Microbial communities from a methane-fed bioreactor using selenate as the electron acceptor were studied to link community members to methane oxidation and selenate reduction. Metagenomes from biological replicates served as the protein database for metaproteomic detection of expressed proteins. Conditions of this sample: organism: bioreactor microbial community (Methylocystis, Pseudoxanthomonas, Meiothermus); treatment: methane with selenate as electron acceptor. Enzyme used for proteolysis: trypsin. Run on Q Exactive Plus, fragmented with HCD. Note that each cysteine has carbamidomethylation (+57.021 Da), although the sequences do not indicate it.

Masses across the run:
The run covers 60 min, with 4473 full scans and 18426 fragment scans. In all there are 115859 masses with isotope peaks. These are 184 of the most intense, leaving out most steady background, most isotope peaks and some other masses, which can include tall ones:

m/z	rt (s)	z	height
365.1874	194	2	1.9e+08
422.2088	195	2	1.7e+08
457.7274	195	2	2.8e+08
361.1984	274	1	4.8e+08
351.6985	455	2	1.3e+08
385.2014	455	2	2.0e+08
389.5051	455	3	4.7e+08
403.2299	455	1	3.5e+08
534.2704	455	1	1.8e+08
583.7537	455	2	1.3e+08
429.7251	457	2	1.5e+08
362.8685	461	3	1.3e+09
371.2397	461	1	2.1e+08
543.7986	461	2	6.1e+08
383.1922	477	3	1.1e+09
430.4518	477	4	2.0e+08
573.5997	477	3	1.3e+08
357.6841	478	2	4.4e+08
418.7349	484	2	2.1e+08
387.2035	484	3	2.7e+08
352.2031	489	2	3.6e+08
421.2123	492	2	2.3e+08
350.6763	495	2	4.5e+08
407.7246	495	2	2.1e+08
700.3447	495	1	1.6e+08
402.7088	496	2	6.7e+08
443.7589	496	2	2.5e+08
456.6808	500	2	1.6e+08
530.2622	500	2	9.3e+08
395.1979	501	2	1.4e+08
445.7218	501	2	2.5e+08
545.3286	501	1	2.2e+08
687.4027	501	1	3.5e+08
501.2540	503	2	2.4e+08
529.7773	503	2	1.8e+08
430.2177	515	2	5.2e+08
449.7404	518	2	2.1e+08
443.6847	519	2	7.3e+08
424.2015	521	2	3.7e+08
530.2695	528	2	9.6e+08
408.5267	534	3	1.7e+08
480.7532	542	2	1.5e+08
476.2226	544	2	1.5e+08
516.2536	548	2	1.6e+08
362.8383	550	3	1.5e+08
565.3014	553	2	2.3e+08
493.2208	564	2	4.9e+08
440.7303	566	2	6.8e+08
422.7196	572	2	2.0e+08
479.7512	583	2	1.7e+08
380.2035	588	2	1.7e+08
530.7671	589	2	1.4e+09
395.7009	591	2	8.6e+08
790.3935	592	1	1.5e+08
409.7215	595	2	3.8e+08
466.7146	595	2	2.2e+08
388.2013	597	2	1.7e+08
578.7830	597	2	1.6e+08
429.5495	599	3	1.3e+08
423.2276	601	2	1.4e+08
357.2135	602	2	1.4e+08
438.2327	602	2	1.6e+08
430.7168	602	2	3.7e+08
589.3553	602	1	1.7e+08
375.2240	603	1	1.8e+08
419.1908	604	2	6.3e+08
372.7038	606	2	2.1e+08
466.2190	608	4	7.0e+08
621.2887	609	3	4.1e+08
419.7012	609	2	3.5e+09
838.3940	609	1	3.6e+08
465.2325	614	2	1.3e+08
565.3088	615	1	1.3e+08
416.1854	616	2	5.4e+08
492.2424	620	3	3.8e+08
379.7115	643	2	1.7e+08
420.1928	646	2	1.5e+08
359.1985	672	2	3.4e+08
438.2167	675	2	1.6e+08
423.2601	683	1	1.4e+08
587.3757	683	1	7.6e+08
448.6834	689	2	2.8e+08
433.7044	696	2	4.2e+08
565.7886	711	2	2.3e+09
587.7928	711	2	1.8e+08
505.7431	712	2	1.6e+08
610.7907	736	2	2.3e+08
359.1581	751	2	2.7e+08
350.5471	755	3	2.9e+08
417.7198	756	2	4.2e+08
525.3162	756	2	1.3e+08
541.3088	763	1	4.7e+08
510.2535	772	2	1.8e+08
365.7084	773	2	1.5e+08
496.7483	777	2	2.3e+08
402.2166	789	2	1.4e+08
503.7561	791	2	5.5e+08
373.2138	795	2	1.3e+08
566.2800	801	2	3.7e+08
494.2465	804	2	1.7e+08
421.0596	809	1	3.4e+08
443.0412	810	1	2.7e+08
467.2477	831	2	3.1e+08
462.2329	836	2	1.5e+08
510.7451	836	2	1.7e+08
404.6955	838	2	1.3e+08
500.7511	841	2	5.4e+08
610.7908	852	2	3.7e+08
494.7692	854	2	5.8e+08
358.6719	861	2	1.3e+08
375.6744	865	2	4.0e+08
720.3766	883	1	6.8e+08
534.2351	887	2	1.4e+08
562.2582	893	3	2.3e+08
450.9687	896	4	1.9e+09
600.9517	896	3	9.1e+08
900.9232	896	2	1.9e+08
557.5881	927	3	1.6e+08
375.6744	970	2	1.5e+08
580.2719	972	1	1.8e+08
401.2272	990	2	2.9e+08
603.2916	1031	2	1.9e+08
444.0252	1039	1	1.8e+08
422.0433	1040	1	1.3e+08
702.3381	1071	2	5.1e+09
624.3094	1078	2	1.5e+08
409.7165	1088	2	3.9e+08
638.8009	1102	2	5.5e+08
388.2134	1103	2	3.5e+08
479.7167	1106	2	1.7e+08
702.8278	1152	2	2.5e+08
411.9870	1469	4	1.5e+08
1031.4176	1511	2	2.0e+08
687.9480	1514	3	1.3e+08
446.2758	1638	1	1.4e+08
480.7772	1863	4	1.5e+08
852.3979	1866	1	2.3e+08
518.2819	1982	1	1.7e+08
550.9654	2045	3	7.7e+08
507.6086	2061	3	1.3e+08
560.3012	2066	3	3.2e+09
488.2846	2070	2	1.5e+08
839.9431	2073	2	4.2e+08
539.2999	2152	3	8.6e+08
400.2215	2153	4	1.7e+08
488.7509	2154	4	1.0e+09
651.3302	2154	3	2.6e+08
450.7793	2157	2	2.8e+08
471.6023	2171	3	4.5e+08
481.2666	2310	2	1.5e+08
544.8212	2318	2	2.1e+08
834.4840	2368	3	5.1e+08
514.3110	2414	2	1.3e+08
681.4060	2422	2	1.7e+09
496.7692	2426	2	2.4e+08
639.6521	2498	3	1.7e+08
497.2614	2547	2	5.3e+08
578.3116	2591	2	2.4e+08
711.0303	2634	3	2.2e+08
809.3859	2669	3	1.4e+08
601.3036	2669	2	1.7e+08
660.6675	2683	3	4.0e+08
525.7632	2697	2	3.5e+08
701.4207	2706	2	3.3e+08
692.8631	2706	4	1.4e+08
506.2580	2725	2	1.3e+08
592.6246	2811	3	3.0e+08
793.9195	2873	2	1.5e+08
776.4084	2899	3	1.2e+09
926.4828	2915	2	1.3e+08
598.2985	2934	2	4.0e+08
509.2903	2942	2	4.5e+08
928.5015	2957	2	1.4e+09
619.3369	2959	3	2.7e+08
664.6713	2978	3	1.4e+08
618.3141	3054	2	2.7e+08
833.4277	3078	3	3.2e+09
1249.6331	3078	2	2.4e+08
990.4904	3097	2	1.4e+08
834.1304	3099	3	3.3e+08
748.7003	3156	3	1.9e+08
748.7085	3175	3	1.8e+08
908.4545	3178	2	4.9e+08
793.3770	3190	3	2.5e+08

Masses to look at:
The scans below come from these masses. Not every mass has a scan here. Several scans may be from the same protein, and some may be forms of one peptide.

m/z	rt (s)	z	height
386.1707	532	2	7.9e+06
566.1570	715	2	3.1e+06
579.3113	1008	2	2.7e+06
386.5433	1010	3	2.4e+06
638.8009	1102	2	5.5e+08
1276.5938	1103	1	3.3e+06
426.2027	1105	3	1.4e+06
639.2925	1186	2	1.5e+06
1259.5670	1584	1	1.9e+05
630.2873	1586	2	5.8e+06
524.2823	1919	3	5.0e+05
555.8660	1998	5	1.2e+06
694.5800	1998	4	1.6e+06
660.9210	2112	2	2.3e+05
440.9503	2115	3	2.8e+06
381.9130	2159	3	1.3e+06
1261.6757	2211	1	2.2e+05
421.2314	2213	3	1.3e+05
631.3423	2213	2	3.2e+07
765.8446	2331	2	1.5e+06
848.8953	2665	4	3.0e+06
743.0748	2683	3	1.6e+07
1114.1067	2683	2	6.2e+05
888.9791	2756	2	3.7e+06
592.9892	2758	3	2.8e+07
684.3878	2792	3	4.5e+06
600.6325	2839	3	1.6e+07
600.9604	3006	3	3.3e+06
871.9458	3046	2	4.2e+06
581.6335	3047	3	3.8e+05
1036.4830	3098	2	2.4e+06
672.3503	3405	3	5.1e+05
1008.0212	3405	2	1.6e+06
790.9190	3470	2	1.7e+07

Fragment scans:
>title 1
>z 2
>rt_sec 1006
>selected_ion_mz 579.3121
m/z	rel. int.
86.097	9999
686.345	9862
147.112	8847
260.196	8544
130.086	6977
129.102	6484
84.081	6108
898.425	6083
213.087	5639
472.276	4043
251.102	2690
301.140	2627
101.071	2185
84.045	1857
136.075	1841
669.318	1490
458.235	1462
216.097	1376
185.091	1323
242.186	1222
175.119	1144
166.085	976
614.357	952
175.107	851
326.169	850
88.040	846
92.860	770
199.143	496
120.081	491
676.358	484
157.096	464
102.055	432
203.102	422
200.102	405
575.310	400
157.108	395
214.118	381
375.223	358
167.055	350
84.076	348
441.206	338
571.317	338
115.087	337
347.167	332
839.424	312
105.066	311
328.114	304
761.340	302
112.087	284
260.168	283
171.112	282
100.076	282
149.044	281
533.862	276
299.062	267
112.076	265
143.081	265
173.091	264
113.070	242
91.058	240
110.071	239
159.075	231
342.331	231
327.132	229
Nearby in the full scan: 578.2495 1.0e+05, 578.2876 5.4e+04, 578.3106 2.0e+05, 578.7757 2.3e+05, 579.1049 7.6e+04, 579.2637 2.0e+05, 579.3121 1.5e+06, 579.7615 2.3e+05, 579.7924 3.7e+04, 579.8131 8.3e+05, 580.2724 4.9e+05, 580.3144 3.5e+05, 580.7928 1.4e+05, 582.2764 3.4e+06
Assignments: 147.112 (y1 +K) | 260.196 (y2 +I) | 375.223 (y3 +D) | 472.276 (y4 +P) | 458.235 (b4) | 571.317 (b5 +L) | 686.345 (b6 +D) | 898.425 (b8 +PD) | 129.102 (y1-H2O) | 130.086 (y1-NH3) | 242.186 (y2-H2O) | 441.206 (b4-NH3) | 669.318 (b6-NH3) | 173.091 (int. AT) | 185.091 (int. DP-CO) | 213.087 (int. DP) | 326.169 (int. LDP) | 328.114 (int. DPD) | 84.045 (imm E-H2O) | 84.081 (imm K-NH3) | 86.097 (imm L/I) | 88.040 (imm D) | 102.055 (imm E) | 112.087 (imm R-NH3)
Putative peptide: RATELDPDIK
Confidence in the match: confident, 99%

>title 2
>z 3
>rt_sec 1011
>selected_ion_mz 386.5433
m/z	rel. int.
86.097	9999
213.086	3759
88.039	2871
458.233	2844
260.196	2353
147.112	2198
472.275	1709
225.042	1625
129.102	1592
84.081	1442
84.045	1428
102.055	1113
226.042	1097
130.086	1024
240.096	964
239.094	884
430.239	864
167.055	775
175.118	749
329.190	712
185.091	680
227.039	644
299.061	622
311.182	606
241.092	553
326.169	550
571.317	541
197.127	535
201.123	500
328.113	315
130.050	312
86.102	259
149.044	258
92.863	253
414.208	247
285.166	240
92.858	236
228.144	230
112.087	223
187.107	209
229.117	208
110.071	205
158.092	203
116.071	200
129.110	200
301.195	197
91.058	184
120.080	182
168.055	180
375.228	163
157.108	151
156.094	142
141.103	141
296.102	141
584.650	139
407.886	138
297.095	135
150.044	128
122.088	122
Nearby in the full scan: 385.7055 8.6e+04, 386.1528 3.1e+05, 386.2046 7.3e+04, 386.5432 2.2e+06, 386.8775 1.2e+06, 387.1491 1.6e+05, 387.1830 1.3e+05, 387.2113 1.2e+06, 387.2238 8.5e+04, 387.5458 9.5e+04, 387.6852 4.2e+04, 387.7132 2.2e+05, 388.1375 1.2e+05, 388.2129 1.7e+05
The same neutral mass as scan 1, at another charge and at about the same time. Recurring here: scan 1's b4, b5, y1, y2 and y4.
Assignments: 147.112 (y1 +K) | 260.196 (y2 +I) | 472.275 (y4 +PD) | 228.144 (b2 +RA) | 329.190 (b3 +T) | 458.233 (b4 +E) | 571.317 (b5 +L) | 129.102 (y1-H2O) | 130.086 (y1-NH3) | 122.088 (y2-NH3^2+) | 311.182 (b3-H2O) | 156.094 (b3-H2O^2+) | 301.195 (a3) | 430.239 (a4) | 185.091 (int. DP-CO) | 201.123 (int. LD-CO) | 213.086 (int. DP) | 229.117 (int. LD) | 326.169 (int. LDP) | 328.113 (int. DPD) | 84.045 (imm E-H2O) | 84.081 (imm K-NH3) | 86.097 (imm L/I) | 88.039 (imm D) | 102.055 (imm E) | 112.087 (imm R-NH3)
Putative peptide: RATELDPDIK
Confidence in the match: confident, 99%

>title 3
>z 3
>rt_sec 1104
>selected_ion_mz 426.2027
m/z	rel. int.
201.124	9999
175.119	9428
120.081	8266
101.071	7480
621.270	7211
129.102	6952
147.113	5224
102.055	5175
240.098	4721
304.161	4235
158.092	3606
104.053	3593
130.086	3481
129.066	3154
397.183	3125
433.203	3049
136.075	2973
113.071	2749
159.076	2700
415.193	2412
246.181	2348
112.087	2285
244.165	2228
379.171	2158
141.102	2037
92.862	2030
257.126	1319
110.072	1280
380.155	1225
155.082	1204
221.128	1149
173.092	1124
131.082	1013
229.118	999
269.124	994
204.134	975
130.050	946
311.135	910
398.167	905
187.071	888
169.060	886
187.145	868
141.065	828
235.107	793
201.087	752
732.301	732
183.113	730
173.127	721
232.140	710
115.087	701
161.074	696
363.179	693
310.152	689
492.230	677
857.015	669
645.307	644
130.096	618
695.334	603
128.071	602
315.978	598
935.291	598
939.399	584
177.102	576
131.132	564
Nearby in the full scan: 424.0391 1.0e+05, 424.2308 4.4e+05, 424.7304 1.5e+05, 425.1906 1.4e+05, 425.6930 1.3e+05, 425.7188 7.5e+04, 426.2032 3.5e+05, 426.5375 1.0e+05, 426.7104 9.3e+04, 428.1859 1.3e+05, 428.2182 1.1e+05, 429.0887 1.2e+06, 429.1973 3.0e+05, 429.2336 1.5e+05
Assignments: 175.119 (y1 +R) | 304.161 (y2 +E) | 433.203 (y3 +E) | 621.270 (y5 +GM) | 311.135 (y5^2+) | 257.126 (b2 +QQ) | 415.193 (b4 +AS) | 158.092 (y1-NH3) | 732.301 (y6-NH3) | 240.098 (b2-NH3) | 310.152 (b3-H2O) | 397.183 (b4-H2O) | 398.167 (b4-NH3) | 101.071 (a1) | 102.055 (imm E) | 104.053 (imm M) | 112.087 (imm R-NH3)
Putative peptide: QQASIQGMEER
Confidence in the match: confident, 99%

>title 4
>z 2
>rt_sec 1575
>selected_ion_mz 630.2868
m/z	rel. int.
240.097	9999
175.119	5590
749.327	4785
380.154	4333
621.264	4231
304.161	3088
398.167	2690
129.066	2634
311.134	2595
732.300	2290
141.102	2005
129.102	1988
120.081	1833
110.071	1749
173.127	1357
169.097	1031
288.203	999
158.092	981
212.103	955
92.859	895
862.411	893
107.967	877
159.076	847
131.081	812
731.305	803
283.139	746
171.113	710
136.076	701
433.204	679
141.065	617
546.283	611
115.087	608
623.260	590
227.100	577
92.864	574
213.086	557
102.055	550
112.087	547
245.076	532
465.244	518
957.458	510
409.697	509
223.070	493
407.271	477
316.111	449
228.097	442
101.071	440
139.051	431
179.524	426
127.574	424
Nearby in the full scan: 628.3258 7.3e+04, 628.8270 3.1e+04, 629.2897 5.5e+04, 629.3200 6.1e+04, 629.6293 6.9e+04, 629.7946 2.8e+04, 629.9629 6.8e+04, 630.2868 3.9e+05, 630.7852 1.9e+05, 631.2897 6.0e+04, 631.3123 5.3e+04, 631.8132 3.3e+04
Against scan 3, this peptide measures about 17.03 Da lighter. The peaks in common include that scan's y1, y2, y3 and y5. Shifted by that mass: that scan's b2 to 240.097, b4 to 398.167.
Assignments: 175.119 (y1 +R) | 304.161 (y2 +E) | 433.204 (y3 +E) | 621.264 (y5 +GM) | 749.327 (y6 +Q) | 862.411 (y7 +I) | 240.097 (b2 +[Gln->pyro-Glu]-QQ) | 311.134 (b3 +A) | 398.167 (b4 +S) | 158.092 (y1-NH3) | 731.305 (y6-H2O) | 732.300 (y6-NH3) | 223.070 (b2-NH3) | 380.154 (b4-H2O) | 212.103 (a2) | 283.139 (a3) | 131.081 (int. AS-CO) | 141.065 (int. AS-H2O) | 159.076 (int. AS) | 101.071 (imm Q) | 102.055 (imm E) | 112.087 (imm R-NH3)
Putative peptide: [Gln->pyro-Glu]-QQASIQGMEER
Confidence in the match: confident, 99%

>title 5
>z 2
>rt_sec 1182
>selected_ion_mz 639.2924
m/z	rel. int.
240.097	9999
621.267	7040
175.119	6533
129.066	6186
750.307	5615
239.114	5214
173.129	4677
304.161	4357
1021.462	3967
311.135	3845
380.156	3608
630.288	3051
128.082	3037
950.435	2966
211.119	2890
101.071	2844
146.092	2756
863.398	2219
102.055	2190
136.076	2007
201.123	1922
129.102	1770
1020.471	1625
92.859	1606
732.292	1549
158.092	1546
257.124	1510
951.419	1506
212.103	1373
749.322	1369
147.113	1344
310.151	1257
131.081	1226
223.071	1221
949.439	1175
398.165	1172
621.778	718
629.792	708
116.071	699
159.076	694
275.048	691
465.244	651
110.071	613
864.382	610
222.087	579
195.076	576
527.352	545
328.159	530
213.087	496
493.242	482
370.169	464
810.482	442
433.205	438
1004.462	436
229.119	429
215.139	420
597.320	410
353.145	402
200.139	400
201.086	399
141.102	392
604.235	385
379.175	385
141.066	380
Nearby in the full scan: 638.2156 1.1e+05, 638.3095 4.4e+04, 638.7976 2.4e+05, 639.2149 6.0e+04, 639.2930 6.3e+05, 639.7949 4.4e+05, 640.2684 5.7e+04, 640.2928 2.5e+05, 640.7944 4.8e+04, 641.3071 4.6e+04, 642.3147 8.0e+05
Relative to scan 3, the neutral mass is about 0.98 Da heavier. The peaks in common include scan 3's b2, y1, y2, y3, y5 and y5^2+.
Assignments: 175.119 (y1 +R) | 304.161 (y2 +E) | 433.205 (y3 +E) | 621.267 (y5 +GM) | 311.135 (y5^2+) | 750.307 (y6 +Q[Deamidated]) | 863.398 (y7 +I) | 950.435 (y8 +S) | 1021.462 (y9 +A) | 257.124 (b2 +QQ) | 328.159 (b3 +A) | 158.092 (y1-NH3) | 604.235 (y5-NH3) | 732.292 (y6-H2O) | 239.114 (b2-H2O) | 240.097 (b2-NH3) | 310.151 (b3-H2O) | 398.165 (b4-NH3) | 101.071 (a1) | 630.288 (parent-H2O^2+) | 131.081 (int. AS-CO) | 141.066 (int. AS-H2O) | 159.076 (int. AS) | 173.129 (int. SI-CO) | 201.123 (int. SI) | 102.055 (imm E)
Putative peptide: QQASIQ[Deamidated]GMEER
Confidence in the match: confident, 99%

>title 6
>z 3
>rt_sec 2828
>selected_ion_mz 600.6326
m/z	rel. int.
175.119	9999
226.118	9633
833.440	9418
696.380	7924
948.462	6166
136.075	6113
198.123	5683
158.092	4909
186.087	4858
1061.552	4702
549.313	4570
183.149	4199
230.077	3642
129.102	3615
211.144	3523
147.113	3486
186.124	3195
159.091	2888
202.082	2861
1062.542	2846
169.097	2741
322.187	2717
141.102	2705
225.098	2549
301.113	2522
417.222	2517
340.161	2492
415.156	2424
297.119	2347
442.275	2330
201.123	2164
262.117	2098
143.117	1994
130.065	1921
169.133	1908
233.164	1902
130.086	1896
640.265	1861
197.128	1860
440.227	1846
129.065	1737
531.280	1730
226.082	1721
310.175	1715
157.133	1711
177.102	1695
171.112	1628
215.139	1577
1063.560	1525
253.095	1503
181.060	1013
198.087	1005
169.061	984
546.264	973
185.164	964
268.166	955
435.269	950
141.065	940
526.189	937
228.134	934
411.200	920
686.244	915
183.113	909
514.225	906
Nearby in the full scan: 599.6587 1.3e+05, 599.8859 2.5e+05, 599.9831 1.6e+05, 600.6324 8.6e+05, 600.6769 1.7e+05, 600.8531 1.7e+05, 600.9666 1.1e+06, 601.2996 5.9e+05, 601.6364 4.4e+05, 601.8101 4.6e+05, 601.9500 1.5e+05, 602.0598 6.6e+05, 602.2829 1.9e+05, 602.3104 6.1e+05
Assignments: 175.119 (y1 +R) | 322.187 (y2 +F) | 435.269 (y3 +L) | 549.313 (y4 +N) | 696.380 (y5 +F) | 833.440 (y6 +H) | 417.222 (y6^2+) | 948.462 (y7 +D) | 1061.552 (y8 +L) | 531.280 (y8^2+) | 226.118 (b2 +PQ) | 340.161 (b3 +N) | 411.200 (b4 +A) | 640.265 (b6 +DN) | 158.092 (y1-NH3) | 198.123 (a2) | 186.087 (int. NA) | 202.082 (int. DN-CO) | 225.098 (int. DH-CO) | 228.134 (int. NL) | 230.077 (int. DN) | 253.095 (int. DH) | 262.117 (int. FN) | 301.113 (int. NAD) | 415.156 (int. NADN)
Putative peptide: PQNADNVLDHFNLFR
Confidence in the match: confident, 99%

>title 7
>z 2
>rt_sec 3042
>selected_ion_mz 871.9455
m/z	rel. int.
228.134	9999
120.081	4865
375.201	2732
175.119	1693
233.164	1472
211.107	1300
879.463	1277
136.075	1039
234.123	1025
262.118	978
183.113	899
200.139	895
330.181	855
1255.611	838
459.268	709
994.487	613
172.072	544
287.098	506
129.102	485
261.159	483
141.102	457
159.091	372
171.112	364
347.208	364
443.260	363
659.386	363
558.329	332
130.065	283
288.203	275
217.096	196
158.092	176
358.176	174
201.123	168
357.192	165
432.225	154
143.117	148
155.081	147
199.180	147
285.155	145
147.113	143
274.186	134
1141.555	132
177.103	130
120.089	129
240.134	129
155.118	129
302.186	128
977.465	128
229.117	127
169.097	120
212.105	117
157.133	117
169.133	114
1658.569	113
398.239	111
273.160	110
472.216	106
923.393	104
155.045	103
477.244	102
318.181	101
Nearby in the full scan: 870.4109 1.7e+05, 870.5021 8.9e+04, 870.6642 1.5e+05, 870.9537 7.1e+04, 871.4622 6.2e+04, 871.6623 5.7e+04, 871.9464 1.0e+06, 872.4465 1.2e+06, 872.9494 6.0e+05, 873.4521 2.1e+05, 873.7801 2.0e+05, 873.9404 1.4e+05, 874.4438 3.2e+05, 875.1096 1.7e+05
Assignments: 175.119 (y1 +R) | 288.203 (y2 +L) | 459.268 (y4 +GN) | 558.329 (y5 +V) | 659.386 (y6 +T) | 879.463 (y8 +GY) | 994.487 (y9 +D) | 1141.555 (y10 +F) | 1255.611 (y12 +GG) | 228.134 (b2 +IN) | 375.201 (b3 +F) | 158.092 (y1-NH3) | 977.465 (y9-NH3) | 211.107 (b2-NH3) | 357.192 (b3-H2O) | 358.176 (b3-NH3) | 200.139 (a2) | 347.208 (a3) | 143.117 (int. LG-CO) | 171.112 (int. LG) | 172.072 (int. GN) | 183.113 (int. TV-H2O) | 201.123 (int. TV) | 233.164 (int. FL-CO) | 234.123 (int. NF-CO) | 261.159 (int. FL) | 262.118 (int. NF) | 285.155 (int. GNL) | 318.181 (int. FLG) | 432.225 (int. NFLG) | 120.081 (imm F) | 136.075 (imm Y)
Putative peptide: INFLGGFDGYTVGNLR
Confidence in the match: confident, 99%

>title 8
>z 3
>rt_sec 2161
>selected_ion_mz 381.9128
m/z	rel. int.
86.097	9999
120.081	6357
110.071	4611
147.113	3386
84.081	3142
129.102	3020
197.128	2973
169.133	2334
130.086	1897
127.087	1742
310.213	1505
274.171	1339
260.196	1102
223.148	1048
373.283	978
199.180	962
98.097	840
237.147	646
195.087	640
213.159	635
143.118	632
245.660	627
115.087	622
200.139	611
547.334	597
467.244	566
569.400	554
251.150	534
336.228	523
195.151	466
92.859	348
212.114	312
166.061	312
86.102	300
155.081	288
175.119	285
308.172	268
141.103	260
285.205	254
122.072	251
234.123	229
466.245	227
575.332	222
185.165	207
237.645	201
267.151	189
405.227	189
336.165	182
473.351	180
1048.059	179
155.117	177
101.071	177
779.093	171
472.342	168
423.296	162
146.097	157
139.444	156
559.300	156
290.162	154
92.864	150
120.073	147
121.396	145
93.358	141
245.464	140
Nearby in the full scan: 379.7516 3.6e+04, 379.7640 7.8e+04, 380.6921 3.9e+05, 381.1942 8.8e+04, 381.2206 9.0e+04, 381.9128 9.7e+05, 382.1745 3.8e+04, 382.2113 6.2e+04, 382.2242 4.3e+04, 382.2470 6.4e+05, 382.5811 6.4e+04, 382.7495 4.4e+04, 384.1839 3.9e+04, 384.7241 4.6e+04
Assignments: 147.113 (y1 +K) | 260.196 (y2 +L) | 373.283 (y3 +L) | 472.342 (y4 +V) | 569.400 (y5 +P) | 285.205 (y5^2+) | 155.081 (b2 +GP) | 405.227 (b4 +LH) | 575.332 (b6 +GI) | 129.102 (y1-H2O) | 130.086 (y1-NH3) | 127.087 (a2) | 547.334 (a6) | 169.133 (int. PV-CO) | 185.165 (int. VL-CO) | 195.087 (int. HG) | 197.128 (int. PV) | 213.159 (int. VL) | 251.150 (int. LH) | 308.172 (int. LHG) | 310.213 (int. IPV) | 423.296 (int. IPVL) | 84.081 (imm K-NH3) | 86.097 (imm L/I) | 110.071 (imm H)
Putative peptide: GPLHGIPVLLK
Confidence in the match: confident, 99%

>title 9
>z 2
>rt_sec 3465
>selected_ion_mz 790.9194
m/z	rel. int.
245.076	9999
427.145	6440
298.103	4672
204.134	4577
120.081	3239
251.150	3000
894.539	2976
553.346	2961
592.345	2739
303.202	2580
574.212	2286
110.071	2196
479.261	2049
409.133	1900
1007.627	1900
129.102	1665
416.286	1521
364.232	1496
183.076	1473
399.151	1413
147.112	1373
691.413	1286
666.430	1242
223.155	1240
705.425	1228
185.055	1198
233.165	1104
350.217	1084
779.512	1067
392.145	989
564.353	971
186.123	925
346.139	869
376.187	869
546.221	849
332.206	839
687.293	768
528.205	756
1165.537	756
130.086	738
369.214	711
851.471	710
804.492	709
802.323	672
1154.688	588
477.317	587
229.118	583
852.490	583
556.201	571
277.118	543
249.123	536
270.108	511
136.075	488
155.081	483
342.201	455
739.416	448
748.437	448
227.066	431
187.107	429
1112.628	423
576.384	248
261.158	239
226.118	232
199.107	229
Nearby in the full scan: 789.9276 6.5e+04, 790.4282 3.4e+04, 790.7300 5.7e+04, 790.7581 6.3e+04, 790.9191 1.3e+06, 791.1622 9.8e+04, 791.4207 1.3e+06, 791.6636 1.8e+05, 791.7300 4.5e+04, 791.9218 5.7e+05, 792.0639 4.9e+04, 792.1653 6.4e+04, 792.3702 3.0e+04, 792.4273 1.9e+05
Assignments: 147.112 (y1 +K) | 204.134 (y2 +G) | 303.202 (y3 +V) | 416.286 (y4 +L) | 553.346 (y5 +H) | 666.430 (y6 +I) | 779.512 (y7 +L) | 894.539 (y8 +D) | 1007.627 (y9 +I) | 1154.688 (y10 +F) | 183.076 (b2 +[Gln->pyro-Glu]-QA) | 298.103 (b3 +D) | 427.145 (b4 +E) | 574.212 (b5 +F) | 687.293 (b6 +I) | 802.323 (b7 +D) | 129.102 (y1-H2O) | 130.086 (y1-NH3) | 186.123 (y2-H2O) | 187.107 (y2-NH3) | 409.133 (b4-H2O) | 556.201 (b5-H2O) | 155.081 (a2) | 270.108 (a3) | 399.151 (a4) | 546.221 (a5) | 223.155 (int. IH-CO) | 227.066 (int. DE-H2O) | 229.118 (int. ID) | 233.165 (int. FI-CO) | 245.076 (int. DE) | 249.123 (int. EF-CO) | 251.150 (int. IH) | 261.158 (int. FI) | 277.118 (int. EF) | 342.201 (int. IDL) | 350.217 (int. HLV) | 364.232 (int. LIH) | 376.187 (int. FID) | 392.145 (int. DEF) | 477.317 (int. LIHL) | 479.261 (int. DLIH) | 110.071 (imm H) | 120.081 (imm F)
Putative peptide: [Gln->pyro-Glu]-QADEFIDLIHLVGK
Confidence in the match: confident, 99%

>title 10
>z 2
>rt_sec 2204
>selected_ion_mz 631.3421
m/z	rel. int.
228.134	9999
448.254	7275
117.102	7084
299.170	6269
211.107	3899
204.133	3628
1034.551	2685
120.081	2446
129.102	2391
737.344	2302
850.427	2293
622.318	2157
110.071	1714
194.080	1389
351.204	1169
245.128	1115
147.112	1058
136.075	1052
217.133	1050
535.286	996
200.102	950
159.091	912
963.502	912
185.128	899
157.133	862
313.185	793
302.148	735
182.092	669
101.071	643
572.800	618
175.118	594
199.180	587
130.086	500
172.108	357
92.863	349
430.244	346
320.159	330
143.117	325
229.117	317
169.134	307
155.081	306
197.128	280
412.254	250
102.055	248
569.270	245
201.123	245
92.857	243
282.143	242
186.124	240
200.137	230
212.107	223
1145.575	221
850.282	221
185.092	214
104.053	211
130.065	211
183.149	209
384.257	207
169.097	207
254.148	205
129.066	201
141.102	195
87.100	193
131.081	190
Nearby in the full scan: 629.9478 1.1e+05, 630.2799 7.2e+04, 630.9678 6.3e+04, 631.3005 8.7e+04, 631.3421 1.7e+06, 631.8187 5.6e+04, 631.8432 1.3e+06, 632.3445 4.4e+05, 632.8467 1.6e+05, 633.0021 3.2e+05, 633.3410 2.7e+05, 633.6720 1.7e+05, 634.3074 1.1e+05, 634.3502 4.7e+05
Assignments: 147.112 (y1 +K) | 204.133 (y2 +G) | 351.204 (y3 +F) | 448.254 (y4 +P) | 535.286 (y5 +S) | 622.318 (y6 +S) | 737.344 (y7 +D) | 850.427 (y8 +L) | 963.502 (y9 +L) | 1034.551 (y10 +A) | 228.134 (b2 +VQ) | 299.170 (b3 +A) | 412.254 (b4 +L) | 129.102 (y1-H2O) | 130.086 (y1-NH3) | 186.124 (y2-H2O) | 430.244 (y4-H2O) | 1145.575 (y11-NH3) | 572.800 (y11-H2O^2+) | 211.107 (b2-NH3) | 282.143 (b3-NH3) | 200.137 (a2) | 384.257 (a4) | 157.133 (int. AL-CO) | 172.108 (int. QA-CO) | 185.092 (int. SP) | 185.128 (int. AL) | 200.102 (int. QA) | 201.123 (int. LD-CO) | 217.133 (int. PF-CO) | 229.117 (int. LD) | 245.128 (int. PF) | 302.148 (int. PFG) | 313.185 (int. QAL) | 101.071 (imm Q) | 120.081 (imm F)
Putative peptide: VQALLDSSPFGK
Confidence in the match: confident, 99%

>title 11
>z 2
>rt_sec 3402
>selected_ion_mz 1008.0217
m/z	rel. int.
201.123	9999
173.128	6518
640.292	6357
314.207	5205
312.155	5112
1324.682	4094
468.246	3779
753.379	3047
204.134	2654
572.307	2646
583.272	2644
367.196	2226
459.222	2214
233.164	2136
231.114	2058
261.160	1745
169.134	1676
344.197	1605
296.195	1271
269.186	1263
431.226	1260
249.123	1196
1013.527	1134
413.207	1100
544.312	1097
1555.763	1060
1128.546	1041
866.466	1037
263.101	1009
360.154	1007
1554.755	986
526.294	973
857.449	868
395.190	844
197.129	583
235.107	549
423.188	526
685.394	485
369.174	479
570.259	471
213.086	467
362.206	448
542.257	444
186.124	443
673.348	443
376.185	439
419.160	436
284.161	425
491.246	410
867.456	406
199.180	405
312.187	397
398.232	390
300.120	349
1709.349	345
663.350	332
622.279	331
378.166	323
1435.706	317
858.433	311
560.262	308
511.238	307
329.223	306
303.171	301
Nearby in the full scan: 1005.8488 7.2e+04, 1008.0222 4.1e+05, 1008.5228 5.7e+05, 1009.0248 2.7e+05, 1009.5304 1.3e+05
Assignments: 204.134 (y2 +GK) | 367.196 (y3 +Y) | 468.246 (y4 +T) | 583.272 (y5 +N[Deamidated]) | 640.292 (y6 +G) | 753.379 (y7 +I) | 866.466 (y8 +L) | 1013.527 (y9 +F) | 1128.546 (y10 +D) | 1324.682 (y12 +PV) | 1554.755 (y14 +TE) | 201.123 (b2 +SL) | 314.207 (b3 +L) | 186.124 (y2-H2O) | 622.279 (y6-H2O) | 1435.706 (y13-H2O) | 296.195 (b3-H2O) | 544.312 (b5-H2O) | 673.348 (b6-H2O) | 173.128 (a2) | 169.134 (int. PV-CO) | 197.129 (int. PV) | 231.114 (int. FT-H2O) | 233.164 (int. LF-CO) | 235.107 (int. DF-CO) | 249.123 (int. FT) | 261.160 (int. LF) | 263.101 (int. DF) | 312.155 (int. PVD) | 344.197 (int. LFT-H2O) | 360.154 (int. FTE-H2O) | 362.206 (int. LFT) | 376.185 (int. DFL) | 378.166 (int. FTE) | 459.222 (int. PVDF) | 572.307 (int. PVDFL) | 685.394 (int. PVDFLI) | 1555.763 (y14 13C)
Putative peptide: SLLFTEPVDFLIGN[Deamidated]TYGK
Confidence in the match: confident, 99%

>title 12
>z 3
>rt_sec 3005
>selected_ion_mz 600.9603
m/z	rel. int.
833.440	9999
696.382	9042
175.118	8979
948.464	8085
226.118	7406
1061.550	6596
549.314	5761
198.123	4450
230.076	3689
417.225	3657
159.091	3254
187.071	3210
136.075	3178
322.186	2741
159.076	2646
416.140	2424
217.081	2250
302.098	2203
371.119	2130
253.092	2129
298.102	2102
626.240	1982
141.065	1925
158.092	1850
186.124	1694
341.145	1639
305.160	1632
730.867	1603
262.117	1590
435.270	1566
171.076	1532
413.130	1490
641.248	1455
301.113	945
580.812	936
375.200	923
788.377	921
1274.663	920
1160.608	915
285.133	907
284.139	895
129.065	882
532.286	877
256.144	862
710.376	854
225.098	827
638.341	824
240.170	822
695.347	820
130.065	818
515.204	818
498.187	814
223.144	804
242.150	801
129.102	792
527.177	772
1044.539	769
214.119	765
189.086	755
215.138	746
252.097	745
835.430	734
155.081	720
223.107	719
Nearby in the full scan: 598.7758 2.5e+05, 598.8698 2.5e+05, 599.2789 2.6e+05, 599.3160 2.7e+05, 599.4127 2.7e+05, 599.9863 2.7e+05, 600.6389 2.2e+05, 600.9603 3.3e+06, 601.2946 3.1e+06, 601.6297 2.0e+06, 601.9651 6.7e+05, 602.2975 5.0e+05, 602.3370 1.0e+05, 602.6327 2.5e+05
Relative to scan 6, the neutral mass is about 0.98 Da heavier. Shared peaks include scan 6's y2, y3, y4, y5, y6, y6^2+, y7 and y8. Shifted by that mass: that scan's b3 to 341.145, b6 to 641.248.
Assignments: 175.118 (y1 +R) | 322.186 (y2 +F) | 435.270 (y3 +L) | 549.314 (y4 +N) | 696.382 (y5 +F) | 833.440 (y6 +H) | 417.225 (y6^2+) | 948.464 (y7 +D) | 1061.550 (y8 +L) | 1160.608 (y9 +V) | 580.812 (y9^2+) | 1274.663 (y10 +N) | 695.347 (y11^2+ +D) | 730.867 (y12^2+ +A) | 788.377 (y13^2+ +N[Deamidated]) | 226.118 (b2 +PQ) | 341.145 (b3 +N[Deamidated]) | 641.248 (b6 +ADN) | 158.092 (y1-NH3) | 305.160 (y2-NH3) | 532.286 (y4-NH3) | 198.123 (a2) | 159.076 (int. N[Deamidated]A-CO) | 186.124 (int. NV-CO) | 187.071 (int. N[Deamidated]A) | 214.119 (int. NV) | 225.098 (int. DH-CO) | 230.076 (int. DN) | 253.092 (int. DH) | 262.117 (int. FN) | 285.133 (int. HF) | 301.113 (int. ADN) | 302.098 (int. N[Deamidated]AD) | 375.200 (int. FNL) | 416.140 (int. N[Deamidated]ADN)
Putative peptide: PQN[Deamidated]ADNVLDHFNLFR
Confidence in the match: confident, 99%

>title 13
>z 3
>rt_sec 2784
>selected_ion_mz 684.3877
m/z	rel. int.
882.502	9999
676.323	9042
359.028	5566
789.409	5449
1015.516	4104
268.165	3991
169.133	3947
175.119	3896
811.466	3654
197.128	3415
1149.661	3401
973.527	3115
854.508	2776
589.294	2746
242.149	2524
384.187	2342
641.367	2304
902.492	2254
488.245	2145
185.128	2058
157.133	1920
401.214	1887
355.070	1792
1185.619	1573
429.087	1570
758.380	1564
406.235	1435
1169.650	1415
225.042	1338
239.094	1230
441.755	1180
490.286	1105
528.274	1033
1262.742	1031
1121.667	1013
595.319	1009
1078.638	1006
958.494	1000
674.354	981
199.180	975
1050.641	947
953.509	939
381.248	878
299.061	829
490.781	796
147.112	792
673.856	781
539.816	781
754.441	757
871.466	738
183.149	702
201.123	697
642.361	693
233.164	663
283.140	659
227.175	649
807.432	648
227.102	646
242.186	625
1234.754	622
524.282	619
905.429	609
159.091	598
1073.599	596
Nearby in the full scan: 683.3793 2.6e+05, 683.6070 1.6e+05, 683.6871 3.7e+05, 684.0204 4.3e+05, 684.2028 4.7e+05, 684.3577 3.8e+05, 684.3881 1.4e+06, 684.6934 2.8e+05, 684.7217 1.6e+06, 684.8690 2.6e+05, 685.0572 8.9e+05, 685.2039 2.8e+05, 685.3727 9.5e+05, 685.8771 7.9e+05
Assignments: 175.119 (y1 +R) | 401.214 (y3 +PE) | 488.245 (y4 +S) | 589.294 (y5 +T) | 676.323 (y6 +S) | 789.409 (y7 +L) | 902.492 (y8 +L) | 973.527 (y9 +A) | 1169.650 (y11 +PV) | 528.274 (b4) | 641.367 (b5 +L) | 754.441 (b6 +I) | 811.466 (b7 +G) | 406.235 (b7^2+) | 882.502 (b8 +A) | 441.755 (b8^2+) | 490.286 (b9^2+ +P) | 539.816 (b10^2+ +V) | 1149.661 (b11 +A) | 1262.742 (b12 +L) | 384.187 (y3-NH3) | 854.508 (a8) | 1121.667 (a11) | 1234.754 (a12) | 157.133 (int. AL-CO) | 169.133 (int. PV-CO) | 185.128 (int. AL) | 197.128 (int. PV) | 199.180 (int. LI-CO) | 201.123 (int. LS) | 227.102 (int. PE) | 227.175 (int. LI) | 242.149 (int. IGA) | 268.165 (int. APV) | 381.248 (int. PVAL)
Putative peptide: RVE[Methyl]ELIGAPVALLSTSPER
Confidence in the match: unlikely, 35%
Runners-up: RVEE[Methyl]LIGAPVALLSTSPER (unlikely, 35%); R[Methyl]VEELIGAPVALLSTSPER (unlikely, 15%)
The site of the modification is ambiguous.

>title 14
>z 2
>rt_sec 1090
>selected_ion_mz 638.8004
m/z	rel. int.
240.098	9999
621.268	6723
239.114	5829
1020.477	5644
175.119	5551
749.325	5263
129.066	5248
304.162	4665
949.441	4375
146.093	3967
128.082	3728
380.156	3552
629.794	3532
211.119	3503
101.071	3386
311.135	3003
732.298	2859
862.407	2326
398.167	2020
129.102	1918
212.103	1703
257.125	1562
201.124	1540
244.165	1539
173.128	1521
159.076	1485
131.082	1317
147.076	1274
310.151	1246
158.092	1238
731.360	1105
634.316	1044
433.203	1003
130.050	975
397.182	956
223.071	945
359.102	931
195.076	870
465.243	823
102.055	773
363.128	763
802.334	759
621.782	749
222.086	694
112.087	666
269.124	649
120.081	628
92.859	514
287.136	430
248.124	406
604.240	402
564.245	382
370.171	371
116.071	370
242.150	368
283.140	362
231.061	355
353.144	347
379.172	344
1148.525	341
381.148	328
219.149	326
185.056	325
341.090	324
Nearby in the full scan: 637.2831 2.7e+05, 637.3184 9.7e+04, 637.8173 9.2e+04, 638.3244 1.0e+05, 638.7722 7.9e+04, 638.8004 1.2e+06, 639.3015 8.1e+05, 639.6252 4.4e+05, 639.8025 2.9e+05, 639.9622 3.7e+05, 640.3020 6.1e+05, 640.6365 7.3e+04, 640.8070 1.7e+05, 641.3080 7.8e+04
The same neutral mass as scan 3, in a different charge state and at about the same time. The peaks in common include that scan's b2, y1, y2, y3, y5 and y5^2+.
Assignments: 175.119 (y1 +R) | 304.162 (y2 +E) | 433.203 (y3 +E) | 564.245 (y4 +M) | 621.268 (y5 +G) | 311.135 (y5^2+) | 749.325 (y6 +Q) | 862.407 (y7 +I) | 949.441 (y8 +S) | 1020.477 (y9 +A) | 257.125 (b2 +QQ) | 158.092 (y1-NH3) | 287.136 (y2-NH3) | 604.240 (y5-NH3) | 732.298 (y6-NH3) | 239.114 (b2-H2O) | 240.098 (b2-NH3) | 310.151 (b3-H2O) | 397.182 (b4-H2O) | 398.167 (b4-NH3) | 101.071 (a1) | 629.794 (parent-H2O^2+) | 131.082 (int. AS-CO) | 159.076 (int. AS) | 173.128 (int. SI-CO) | 201.124 (int. SI) | 242.150 (int. IQ) | 102.055 (imm E) | 112.087 (imm R-NH3)
Putative peptide: QQASIQGMEER
Confidence in the match: confident, 99%

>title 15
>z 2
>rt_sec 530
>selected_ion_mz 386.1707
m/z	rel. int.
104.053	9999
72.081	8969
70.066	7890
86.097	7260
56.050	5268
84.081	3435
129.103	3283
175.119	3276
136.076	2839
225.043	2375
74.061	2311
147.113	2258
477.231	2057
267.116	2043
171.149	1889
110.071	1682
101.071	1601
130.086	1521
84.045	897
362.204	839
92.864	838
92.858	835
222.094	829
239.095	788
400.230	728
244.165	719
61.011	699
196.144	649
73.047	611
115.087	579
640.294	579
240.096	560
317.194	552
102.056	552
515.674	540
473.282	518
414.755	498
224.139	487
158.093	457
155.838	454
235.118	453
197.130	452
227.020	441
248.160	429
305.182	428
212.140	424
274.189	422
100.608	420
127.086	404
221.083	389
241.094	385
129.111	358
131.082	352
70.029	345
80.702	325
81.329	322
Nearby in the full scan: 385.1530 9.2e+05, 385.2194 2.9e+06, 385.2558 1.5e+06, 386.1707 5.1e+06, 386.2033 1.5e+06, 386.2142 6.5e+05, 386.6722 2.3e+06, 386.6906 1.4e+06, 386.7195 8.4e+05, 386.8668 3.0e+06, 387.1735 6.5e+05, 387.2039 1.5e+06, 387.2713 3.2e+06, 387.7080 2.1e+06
Assignments: 147.113 (y1 +K) | 248.160 (y2 +T) | 305.182 (y3 +G) | 362.204 (y4 +G) | 477.231 (y5 +D) | 640.294 (y6 +Y) | 129.103 (y1-H2O) | 130.086 (y1-NH3) | 267.116 (a2) | 74.061 (imm T) | 84.081 (imm K-NH3) | 104.053 (imm M) | 136.076 (imm Y)
Putative peptide: MYDGGTK
Confidence in the match: probable, 95%

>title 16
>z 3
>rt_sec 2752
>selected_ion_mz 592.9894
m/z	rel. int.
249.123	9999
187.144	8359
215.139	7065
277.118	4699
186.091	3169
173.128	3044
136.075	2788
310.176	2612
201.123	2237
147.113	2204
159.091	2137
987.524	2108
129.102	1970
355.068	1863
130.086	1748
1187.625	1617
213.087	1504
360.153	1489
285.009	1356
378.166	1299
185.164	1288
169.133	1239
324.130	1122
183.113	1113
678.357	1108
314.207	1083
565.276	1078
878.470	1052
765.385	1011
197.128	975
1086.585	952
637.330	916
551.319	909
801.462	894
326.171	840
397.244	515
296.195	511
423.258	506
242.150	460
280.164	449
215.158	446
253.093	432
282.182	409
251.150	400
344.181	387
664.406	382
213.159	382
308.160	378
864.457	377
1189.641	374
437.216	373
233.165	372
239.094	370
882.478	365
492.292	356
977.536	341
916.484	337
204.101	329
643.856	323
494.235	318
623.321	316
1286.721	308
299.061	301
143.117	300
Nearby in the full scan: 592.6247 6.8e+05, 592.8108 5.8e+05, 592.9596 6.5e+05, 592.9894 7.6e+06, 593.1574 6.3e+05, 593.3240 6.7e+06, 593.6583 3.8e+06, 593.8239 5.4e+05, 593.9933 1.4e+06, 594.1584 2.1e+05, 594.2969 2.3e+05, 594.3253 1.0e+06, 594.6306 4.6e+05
Assignments: 147.113 (y1 +K) | 310.176 (y2 +Y) | 423.258 (y3 +I) | 551.319 (y4 +Q) | 664.406 (y5 +L) | 801.462 (y6 +H) | 916.484 (y7 +D) | 987.524 (y8 +A) | 1086.585 (y9 +V) | 1187.625 (y10 +T) | 1286.721 (y11 +V) | 643.856 (y11^2+) | 277.118 (b2 +FE) | 378.166 (b3 +T) | 129.102 (y1-H2O) | 130.086 (y1-NH3) | 360.153 (b3-H2O) | 249.123 (a2) | 296.195 (int. TLV-H2O) | 314.207 (int. TLV) | 324.130 (int. ADH) | 326.171 (int. ETL-H2O) | 344.181 (int. ETL) | 437.216 (int. ADHL) | 492.292 (int. HLQI) | 494.235 (int. DHLQ) | 136.075 (imm Y)
Putative peptide: FETLVTVADHLQIYK
Confidence in the match: confident, 99%

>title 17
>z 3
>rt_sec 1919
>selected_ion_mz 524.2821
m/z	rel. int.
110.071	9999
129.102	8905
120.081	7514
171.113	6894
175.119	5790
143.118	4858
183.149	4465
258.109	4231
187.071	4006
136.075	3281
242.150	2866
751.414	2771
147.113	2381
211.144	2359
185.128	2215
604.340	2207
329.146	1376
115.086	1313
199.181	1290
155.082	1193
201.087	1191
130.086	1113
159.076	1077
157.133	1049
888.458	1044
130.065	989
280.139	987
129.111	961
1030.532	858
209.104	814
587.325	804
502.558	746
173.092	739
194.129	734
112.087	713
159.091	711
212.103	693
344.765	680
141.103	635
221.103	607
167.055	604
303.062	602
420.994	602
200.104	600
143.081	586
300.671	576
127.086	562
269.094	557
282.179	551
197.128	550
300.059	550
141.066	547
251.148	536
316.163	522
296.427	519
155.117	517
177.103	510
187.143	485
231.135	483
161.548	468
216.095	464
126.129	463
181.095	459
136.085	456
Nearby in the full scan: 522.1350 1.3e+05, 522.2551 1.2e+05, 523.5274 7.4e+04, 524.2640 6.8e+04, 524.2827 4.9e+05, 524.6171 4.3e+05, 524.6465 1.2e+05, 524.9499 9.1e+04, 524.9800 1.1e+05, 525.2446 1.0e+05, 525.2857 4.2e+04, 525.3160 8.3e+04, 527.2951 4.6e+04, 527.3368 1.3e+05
Assignments: -
Putative peptide: no reliable match

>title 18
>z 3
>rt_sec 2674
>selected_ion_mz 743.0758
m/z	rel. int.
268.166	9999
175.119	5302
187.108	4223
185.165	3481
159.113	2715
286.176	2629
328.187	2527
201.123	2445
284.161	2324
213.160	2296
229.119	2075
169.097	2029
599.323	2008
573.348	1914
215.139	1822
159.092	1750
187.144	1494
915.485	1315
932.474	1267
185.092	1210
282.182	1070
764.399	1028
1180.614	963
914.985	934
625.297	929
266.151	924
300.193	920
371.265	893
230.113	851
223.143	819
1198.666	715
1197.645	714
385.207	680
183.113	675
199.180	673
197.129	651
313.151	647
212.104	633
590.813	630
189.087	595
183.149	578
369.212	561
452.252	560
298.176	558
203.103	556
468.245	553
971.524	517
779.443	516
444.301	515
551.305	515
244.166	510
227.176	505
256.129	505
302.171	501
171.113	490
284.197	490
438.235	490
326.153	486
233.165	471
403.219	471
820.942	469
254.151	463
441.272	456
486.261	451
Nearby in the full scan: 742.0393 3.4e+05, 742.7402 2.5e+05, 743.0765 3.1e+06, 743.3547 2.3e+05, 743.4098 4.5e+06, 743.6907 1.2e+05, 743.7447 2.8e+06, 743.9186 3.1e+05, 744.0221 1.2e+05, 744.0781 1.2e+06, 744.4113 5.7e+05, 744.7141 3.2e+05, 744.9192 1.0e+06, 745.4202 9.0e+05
Assignments: 175.119 (y1 +R) | 444.301 (y3 +LR) | 573.348 (y4 +E) | 1197.645 (y10) | 599.323 (y10^2+) | 764.399 (y13^2+ +TTQ) | 820.942 (y14^2+ +I) | 914.985 (y16^2+ +ST) | 971.524 (y17^2+ +I) | 187.108 (b2 +VS) | 286.176 (b3 +V) | 1180.614 (y10-NH3) | 590.813 (y10-NH3^2+) | 169.097 (b2-H2O) | 268.166 (b3-H2O) | 159.113 (a2) | 183.113 (int. IS-H2O) | 185.092 (int. TT-H2O) | 185.165 (int. VI-CO) | 187.144 (int. TI-CO) | 189.087 (int. ST) | 197.129 (int. TI-H2O) | 201.123 (int. IS) | 203.103 (int. TT) | 212.104 (int. TQ-H2O) | 213.160 (int. VI) | 215.139 (int. TI) | 230.113 (int. TQ) | 282.182 (int. SVI-H2O) | 284.161 (int. IST-H2O) | 300.193 (int. SVI) | 302.171 (int. IST) | 326.153 (int. PPM) | 403.219 (int. STIT) | 915.485 (y16^2+ 13C)
Putative peptide: VSVISTITTQPPMIADELRR
Confidence in the match: probable, 90%

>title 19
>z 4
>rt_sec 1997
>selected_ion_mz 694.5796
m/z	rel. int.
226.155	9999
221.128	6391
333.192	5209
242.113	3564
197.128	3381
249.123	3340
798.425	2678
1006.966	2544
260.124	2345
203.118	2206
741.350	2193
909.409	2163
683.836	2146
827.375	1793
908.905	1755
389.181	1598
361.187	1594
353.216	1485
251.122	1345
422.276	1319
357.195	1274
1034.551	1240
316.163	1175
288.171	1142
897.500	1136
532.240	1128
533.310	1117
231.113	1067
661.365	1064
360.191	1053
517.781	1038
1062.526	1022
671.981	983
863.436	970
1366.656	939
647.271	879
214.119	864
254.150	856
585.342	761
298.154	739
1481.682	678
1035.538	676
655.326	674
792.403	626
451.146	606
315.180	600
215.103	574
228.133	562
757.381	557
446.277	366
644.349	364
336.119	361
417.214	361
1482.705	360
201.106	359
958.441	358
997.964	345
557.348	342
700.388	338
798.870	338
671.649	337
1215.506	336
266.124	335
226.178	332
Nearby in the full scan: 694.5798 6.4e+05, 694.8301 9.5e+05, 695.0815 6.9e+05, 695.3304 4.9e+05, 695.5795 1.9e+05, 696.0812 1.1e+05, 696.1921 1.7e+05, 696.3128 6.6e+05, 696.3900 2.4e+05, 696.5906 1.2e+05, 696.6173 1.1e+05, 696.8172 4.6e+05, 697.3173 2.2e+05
Assignments: 333.192 (y2 +WK) | 446.277 (y3 +I) | 533.310 (y4 +S) | 661.365 (y5 +Q) | 798.425 (y6 +H) | 897.500 (y7 +V) | 1034.551 (y8 +H) | 517.781 (y8^2+) | 655.326 (y11^2+ +SGM) | 1366.656 (y12 +G) | 683.836 (y12^2+) | 1481.682 (y13 +N[Deamidated]) | 741.350 (y13^2+) | 798.870 (y14^2+ +D) | 827.375 (y15^2+ +G) | 1006.966 (y18^2+ +P[Oxidation]VF) | 671.649 (y18^3+) | 260.124 (b3 +SAT) | 315.180 (y2-H2O) | 316.163 (y2-NH3) | 997.964 (y18-H2O^2+) | 242.113 (b3-H2O) | 389.181 (b4-H2O) | 357.195 (int. MPK) | 360.191 (int. P[Oxidation]VF) | 417.214 (int. P[Oxidation]VFG) | 532.240 (int. P[Oxidation]VFGD) | 585.342 (int. PKP[Oxidation]VF) | 647.271 (int. P[Oxidation]VFGDN[Deamidated])
Putative peptide: SATFMPKP[Oxidation]VFGDN[Deamidated]GSGMHVHQSIWK
Confidence in the match: possible, 55%
Runners-up: SATFM[Oxidation]PKPVFGDN[Deamidated]GSGMHVHQSIWK (unlikely, 35%)
The site of the modification is ambiguous.

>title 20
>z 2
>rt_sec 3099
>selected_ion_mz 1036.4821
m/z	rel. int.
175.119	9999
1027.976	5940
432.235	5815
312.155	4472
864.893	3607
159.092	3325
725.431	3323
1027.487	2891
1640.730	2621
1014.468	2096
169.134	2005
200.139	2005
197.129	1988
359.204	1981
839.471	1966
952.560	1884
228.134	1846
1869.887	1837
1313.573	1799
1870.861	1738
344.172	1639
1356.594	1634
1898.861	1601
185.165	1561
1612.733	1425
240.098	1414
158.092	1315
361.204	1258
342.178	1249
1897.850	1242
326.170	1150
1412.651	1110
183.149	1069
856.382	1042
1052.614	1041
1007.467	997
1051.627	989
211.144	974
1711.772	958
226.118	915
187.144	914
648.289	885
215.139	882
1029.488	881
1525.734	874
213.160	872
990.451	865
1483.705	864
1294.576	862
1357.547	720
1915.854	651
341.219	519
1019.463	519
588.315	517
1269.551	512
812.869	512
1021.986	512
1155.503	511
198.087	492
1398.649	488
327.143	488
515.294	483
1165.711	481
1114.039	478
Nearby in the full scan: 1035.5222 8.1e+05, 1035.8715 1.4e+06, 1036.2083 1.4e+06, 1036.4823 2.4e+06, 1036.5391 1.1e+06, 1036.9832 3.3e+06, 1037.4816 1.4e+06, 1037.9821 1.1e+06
Assignments: -
Putative peptide: no confident match

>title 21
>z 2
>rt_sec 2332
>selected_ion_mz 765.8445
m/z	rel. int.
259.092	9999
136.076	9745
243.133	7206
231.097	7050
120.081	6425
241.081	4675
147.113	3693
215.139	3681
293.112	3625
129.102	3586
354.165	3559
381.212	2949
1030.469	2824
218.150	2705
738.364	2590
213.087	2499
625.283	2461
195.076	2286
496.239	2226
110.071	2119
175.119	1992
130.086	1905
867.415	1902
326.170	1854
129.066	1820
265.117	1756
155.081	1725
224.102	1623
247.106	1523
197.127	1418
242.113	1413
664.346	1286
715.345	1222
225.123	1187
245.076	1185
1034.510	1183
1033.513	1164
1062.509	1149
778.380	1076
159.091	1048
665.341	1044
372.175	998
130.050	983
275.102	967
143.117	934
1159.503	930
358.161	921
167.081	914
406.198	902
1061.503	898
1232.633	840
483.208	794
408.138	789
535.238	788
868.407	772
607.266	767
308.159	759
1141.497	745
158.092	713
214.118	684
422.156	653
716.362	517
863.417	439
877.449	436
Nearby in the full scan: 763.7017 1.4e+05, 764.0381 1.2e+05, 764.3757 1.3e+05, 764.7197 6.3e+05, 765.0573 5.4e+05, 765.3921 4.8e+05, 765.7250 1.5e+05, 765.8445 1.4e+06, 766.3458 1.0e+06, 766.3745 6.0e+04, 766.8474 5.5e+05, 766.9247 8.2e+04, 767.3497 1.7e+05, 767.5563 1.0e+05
Assignments: 147.113 (y1 +K) | 218.150 (y2 +A) | 381.212 (y3 +Y) | 496.239 (y4 +D) | 625.283 (y5 +E) | 738.364 (y6 +I) | 867.415 (y7 +E) | 1030.469 (y8 +Y) | 1159.503 (y9 +E) | 259.092 (b2 +EE) | 372.175 (b3 +L) | 129.102 (y1-H2O) | 130.086 (y1-NH3) | 607.266 (y5-H2O) | 1141.497 (y9-H2O) | 241.081 (b2-H2O) | 354.165 (b3-H2O) | 483.208 (b4-H2O) | 231.097 (a2) | 215.139 (int. EL-CO) | 225.123 (int. EL-H2O) | 243.133 (int. EL) | 245.076 (int. ED) | 265.117 (int. EY-CO) | 275.102 (int. EY-H2O) | 293.112 (int. EY) | 358.161 (int. IED) | 406.198 (int. LEY) | 408.138 (int. EDY) | 422.156 (int. EYE) | 535.238 (int. ELEY) | 136.076 (imm Y)
Putative peptide: EELEYEIEDYAK
Confidence in the match: confident, 99%

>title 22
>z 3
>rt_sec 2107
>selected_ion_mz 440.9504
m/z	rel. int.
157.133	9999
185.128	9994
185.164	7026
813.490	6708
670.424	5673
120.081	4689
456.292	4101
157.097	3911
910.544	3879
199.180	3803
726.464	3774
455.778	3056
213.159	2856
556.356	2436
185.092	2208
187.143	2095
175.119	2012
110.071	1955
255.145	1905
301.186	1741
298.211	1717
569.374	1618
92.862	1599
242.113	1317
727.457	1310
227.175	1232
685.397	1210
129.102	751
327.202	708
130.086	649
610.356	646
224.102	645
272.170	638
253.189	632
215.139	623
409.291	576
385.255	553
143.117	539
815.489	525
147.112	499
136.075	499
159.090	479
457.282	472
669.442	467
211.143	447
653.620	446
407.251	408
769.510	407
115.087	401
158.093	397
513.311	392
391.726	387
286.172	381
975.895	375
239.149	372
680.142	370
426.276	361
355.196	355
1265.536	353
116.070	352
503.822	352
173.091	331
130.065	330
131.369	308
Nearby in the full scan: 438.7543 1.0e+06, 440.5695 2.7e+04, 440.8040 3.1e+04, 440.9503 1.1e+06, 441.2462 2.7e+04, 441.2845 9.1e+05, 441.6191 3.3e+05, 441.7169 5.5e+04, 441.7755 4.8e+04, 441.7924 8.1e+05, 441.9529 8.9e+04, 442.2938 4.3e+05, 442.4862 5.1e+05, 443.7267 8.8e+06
Assignments: 147.112 (y1 +K) | 301.186 (y3 +PG) | 457.282 (y4 +R) | 556.356 (y5 +V) | 669.442 (y6 +I) | 726.464 (y7 +G) | 813.490 (y8 +S) | 407.251 (y8^2+) | 910.544 (y9 +P) | 455.778 (y9^2+) | 185.128 (b2 +LA) | 298.211 (b3 +L) | 129.102 (y1-H2O) | 130.086 (y1-NH3) | 157.133 (a2) | 157.097 (int. PS-CO) | 185.092 (int. PS) | 185.164 (int. IV-CO) | 199.180 (int. LL-CO) | 211.143 (int. LP) | 213.159 (int. IV) | 224.102 (int. PSG-H2O) | 227.175 (int. LL) | 242.113 (int. PSG) | 355.196 (int. LPSG)
Putative peptide: LALLPSGIVRPGK
Confidence in the match: confident, 99%

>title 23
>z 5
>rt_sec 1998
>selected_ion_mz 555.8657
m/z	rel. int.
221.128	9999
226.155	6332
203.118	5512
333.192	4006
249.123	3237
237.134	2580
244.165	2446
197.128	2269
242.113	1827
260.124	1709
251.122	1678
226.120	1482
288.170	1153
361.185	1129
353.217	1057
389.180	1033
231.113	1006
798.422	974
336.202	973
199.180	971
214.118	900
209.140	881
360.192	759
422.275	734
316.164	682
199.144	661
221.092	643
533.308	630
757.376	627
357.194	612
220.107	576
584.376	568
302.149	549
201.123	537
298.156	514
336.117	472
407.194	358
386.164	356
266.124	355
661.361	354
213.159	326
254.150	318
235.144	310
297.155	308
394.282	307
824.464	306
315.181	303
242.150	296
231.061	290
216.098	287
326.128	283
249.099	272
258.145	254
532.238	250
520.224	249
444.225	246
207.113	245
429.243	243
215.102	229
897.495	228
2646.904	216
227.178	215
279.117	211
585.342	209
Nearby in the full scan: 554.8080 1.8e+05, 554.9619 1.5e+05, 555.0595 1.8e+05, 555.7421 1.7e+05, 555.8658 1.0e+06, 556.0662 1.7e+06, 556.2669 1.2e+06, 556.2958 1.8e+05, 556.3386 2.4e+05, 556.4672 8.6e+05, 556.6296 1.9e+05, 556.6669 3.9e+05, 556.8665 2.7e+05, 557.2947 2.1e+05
Assignments: 333.192 (y2 +WK) | 533.308 (y4 +SI) | 661.361 (y5 +Q) | 798.422 (y6 +H) | 897.495 (y7 +V) | 260.124 (b3 +SAT) | 407.194 (b4 +F) | 315.181 (y2-H2O) | 316.164 (y2-NH3) | 242.113 (b3-H2O) | 389.180 (b4-H2O)
Putative peptide: SATFM[Oxidation]PKPVFGDN[Deamidated]GSGMHVHQSIWK
Confidence in the match: probable, 85%
Runners-up: SATFMPKPVFGDNGSGM[Oxidation]HVHQSIWK as its M+1 isotope (unlikely, 5%)

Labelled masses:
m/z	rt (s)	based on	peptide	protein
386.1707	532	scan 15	MYDGGTK	nifK
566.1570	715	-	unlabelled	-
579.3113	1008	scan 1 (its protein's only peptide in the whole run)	RATELDPDIK	Response regulator (A0A9W6LSH3) (rests on one peptide)
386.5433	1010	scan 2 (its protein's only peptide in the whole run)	RATELDPDIK	Response regulator (A0A9W6LSH3) (rests on one peptide)
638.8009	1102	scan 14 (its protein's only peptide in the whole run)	QQASIQGMEER	Methanol dehydrogenase [cytochrome c] subunit 2 (A0A9W6LUL7) (rests on one peptide)
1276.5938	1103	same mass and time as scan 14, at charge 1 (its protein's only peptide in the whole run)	QQASIQGMEER	Methanol dehydrogenase [cytochrome c] subunit 2 (A0A9W6LUL7) (rests on one peptide)
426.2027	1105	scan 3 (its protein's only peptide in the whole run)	QQASIQGMEER	Methanol dehydrogenase [cytochrome c] subunit 2 (A0A9W6LUL7) (rests on one peptide)
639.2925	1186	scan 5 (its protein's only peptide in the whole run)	QQASIQ[Deamidated]GMEER	Methanol dehydrogenase [cytochrome c] subunit 2 (A0A9W6LUL7) (rests on one peptide)
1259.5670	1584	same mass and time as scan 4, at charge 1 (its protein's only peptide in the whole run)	[Gln->pyro-Glu]-QQASIQGMEER	Methanol dehydrogenase [cytochrome c] subunit 2 (A0A9W6LUL7) (rests on one peptide)
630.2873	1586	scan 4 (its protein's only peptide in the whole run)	[Gln->pyro-Glu]-QQASIQGMEER	Methanol dehydrogenase [cytochrome c] subunit 2 (A0A9W6LUL7) (rests on one peptide)
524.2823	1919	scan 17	unlabelled	-
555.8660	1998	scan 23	SATFM[Oxidation]PKPVFGDN[Deamidated]GSGMHVHQSIWK (modification uncertain)	glnA
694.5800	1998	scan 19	SATFMPKP[Oxidation]VFGDN[Deamidated]GSGMHVHQSIWK (site uncertain)	glnA
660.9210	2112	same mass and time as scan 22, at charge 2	LALLPSGIVRPGK	purA
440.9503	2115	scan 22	LALLPSGIVRPGK	purA
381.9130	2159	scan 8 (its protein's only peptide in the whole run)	GPLHGIPVLLK	Amidase (A0A7G6UME5) (rests on one peptide)
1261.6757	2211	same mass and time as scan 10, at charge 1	VQALLDSSPFGK	nifK
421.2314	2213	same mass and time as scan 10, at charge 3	VQALLDSSPFGK	nifK
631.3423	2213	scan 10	VQALLDSSPFGK	nifK
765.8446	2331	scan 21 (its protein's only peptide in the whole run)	EELEYEIEDYAK	Ubiquinone biosynthesis protein UbiH (A0ABX6EL45) (rests on one peptide)
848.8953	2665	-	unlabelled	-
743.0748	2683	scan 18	VSVISTITTQPPMIADELRR	NYN domain-containing protein (A0A9W6LT91)
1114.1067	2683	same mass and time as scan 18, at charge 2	VSVISTITTQPPMIADELRR	NYN domain-containing protein (A0A9W6LT91)
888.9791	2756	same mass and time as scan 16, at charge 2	FETLVTVADHLQIYK	glnA
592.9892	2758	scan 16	FETLVTVADHLQIYK	glnA
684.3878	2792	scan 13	RVE[Methyl]ELIGAPVALLSTSPER (site uncertain)	purA
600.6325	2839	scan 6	PQNADNVLDHFNLFR	nifK
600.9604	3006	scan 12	PQN[Deamidated]ADNVLDHFNLFR	nifK
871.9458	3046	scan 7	INFLGGFDGYTVGNLR	nifK
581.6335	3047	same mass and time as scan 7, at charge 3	INFLGGFDGYTVGNLR	nifK
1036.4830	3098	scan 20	unlabelled	-
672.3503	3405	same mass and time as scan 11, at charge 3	SLLFTEPVDFLIGN[Deamidated]TYGK	a variant or close relative of nifK
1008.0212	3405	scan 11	SLLFTEPVDFLIGN[Deamidated]TYGK	a variant or close relative of nifK
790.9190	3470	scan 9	[Gln->pyro-Glu]-QADEFIDLIHLVGK	NYN domain-containing protein (A0A9W6LT91)

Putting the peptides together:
- Scans 6, 7, 10, 11, 12 and 15: 5 peptides of Nitrogenase molybdenum-iron protein beta chain (nifK, A0A9W6GW08, Methylocystis echinoides) or of its close relatives.
- Scans 9 and 18: 2 peptides of NYN domain-containing protein (LMG27198_31260, A0A9W6LT91, Methylocystis echinoides). These scans cover residues 136-169 of its 205 residues.
- Scans 13 and 22: 2 peptides of Adenylosuccinate synthetase (purA, A0A9W6GUG8, Methylocystis echinoides). These scans cover residues 52-64 and 400-418 of its 430 residues.
- Scans 16, 19 and 23: 2 peptides of Glutamine synthetase (glnA, A0A3G8M7X7, Methylocystis rosea). These scans cover residues 226-240 and 253-277 of its 469 residues.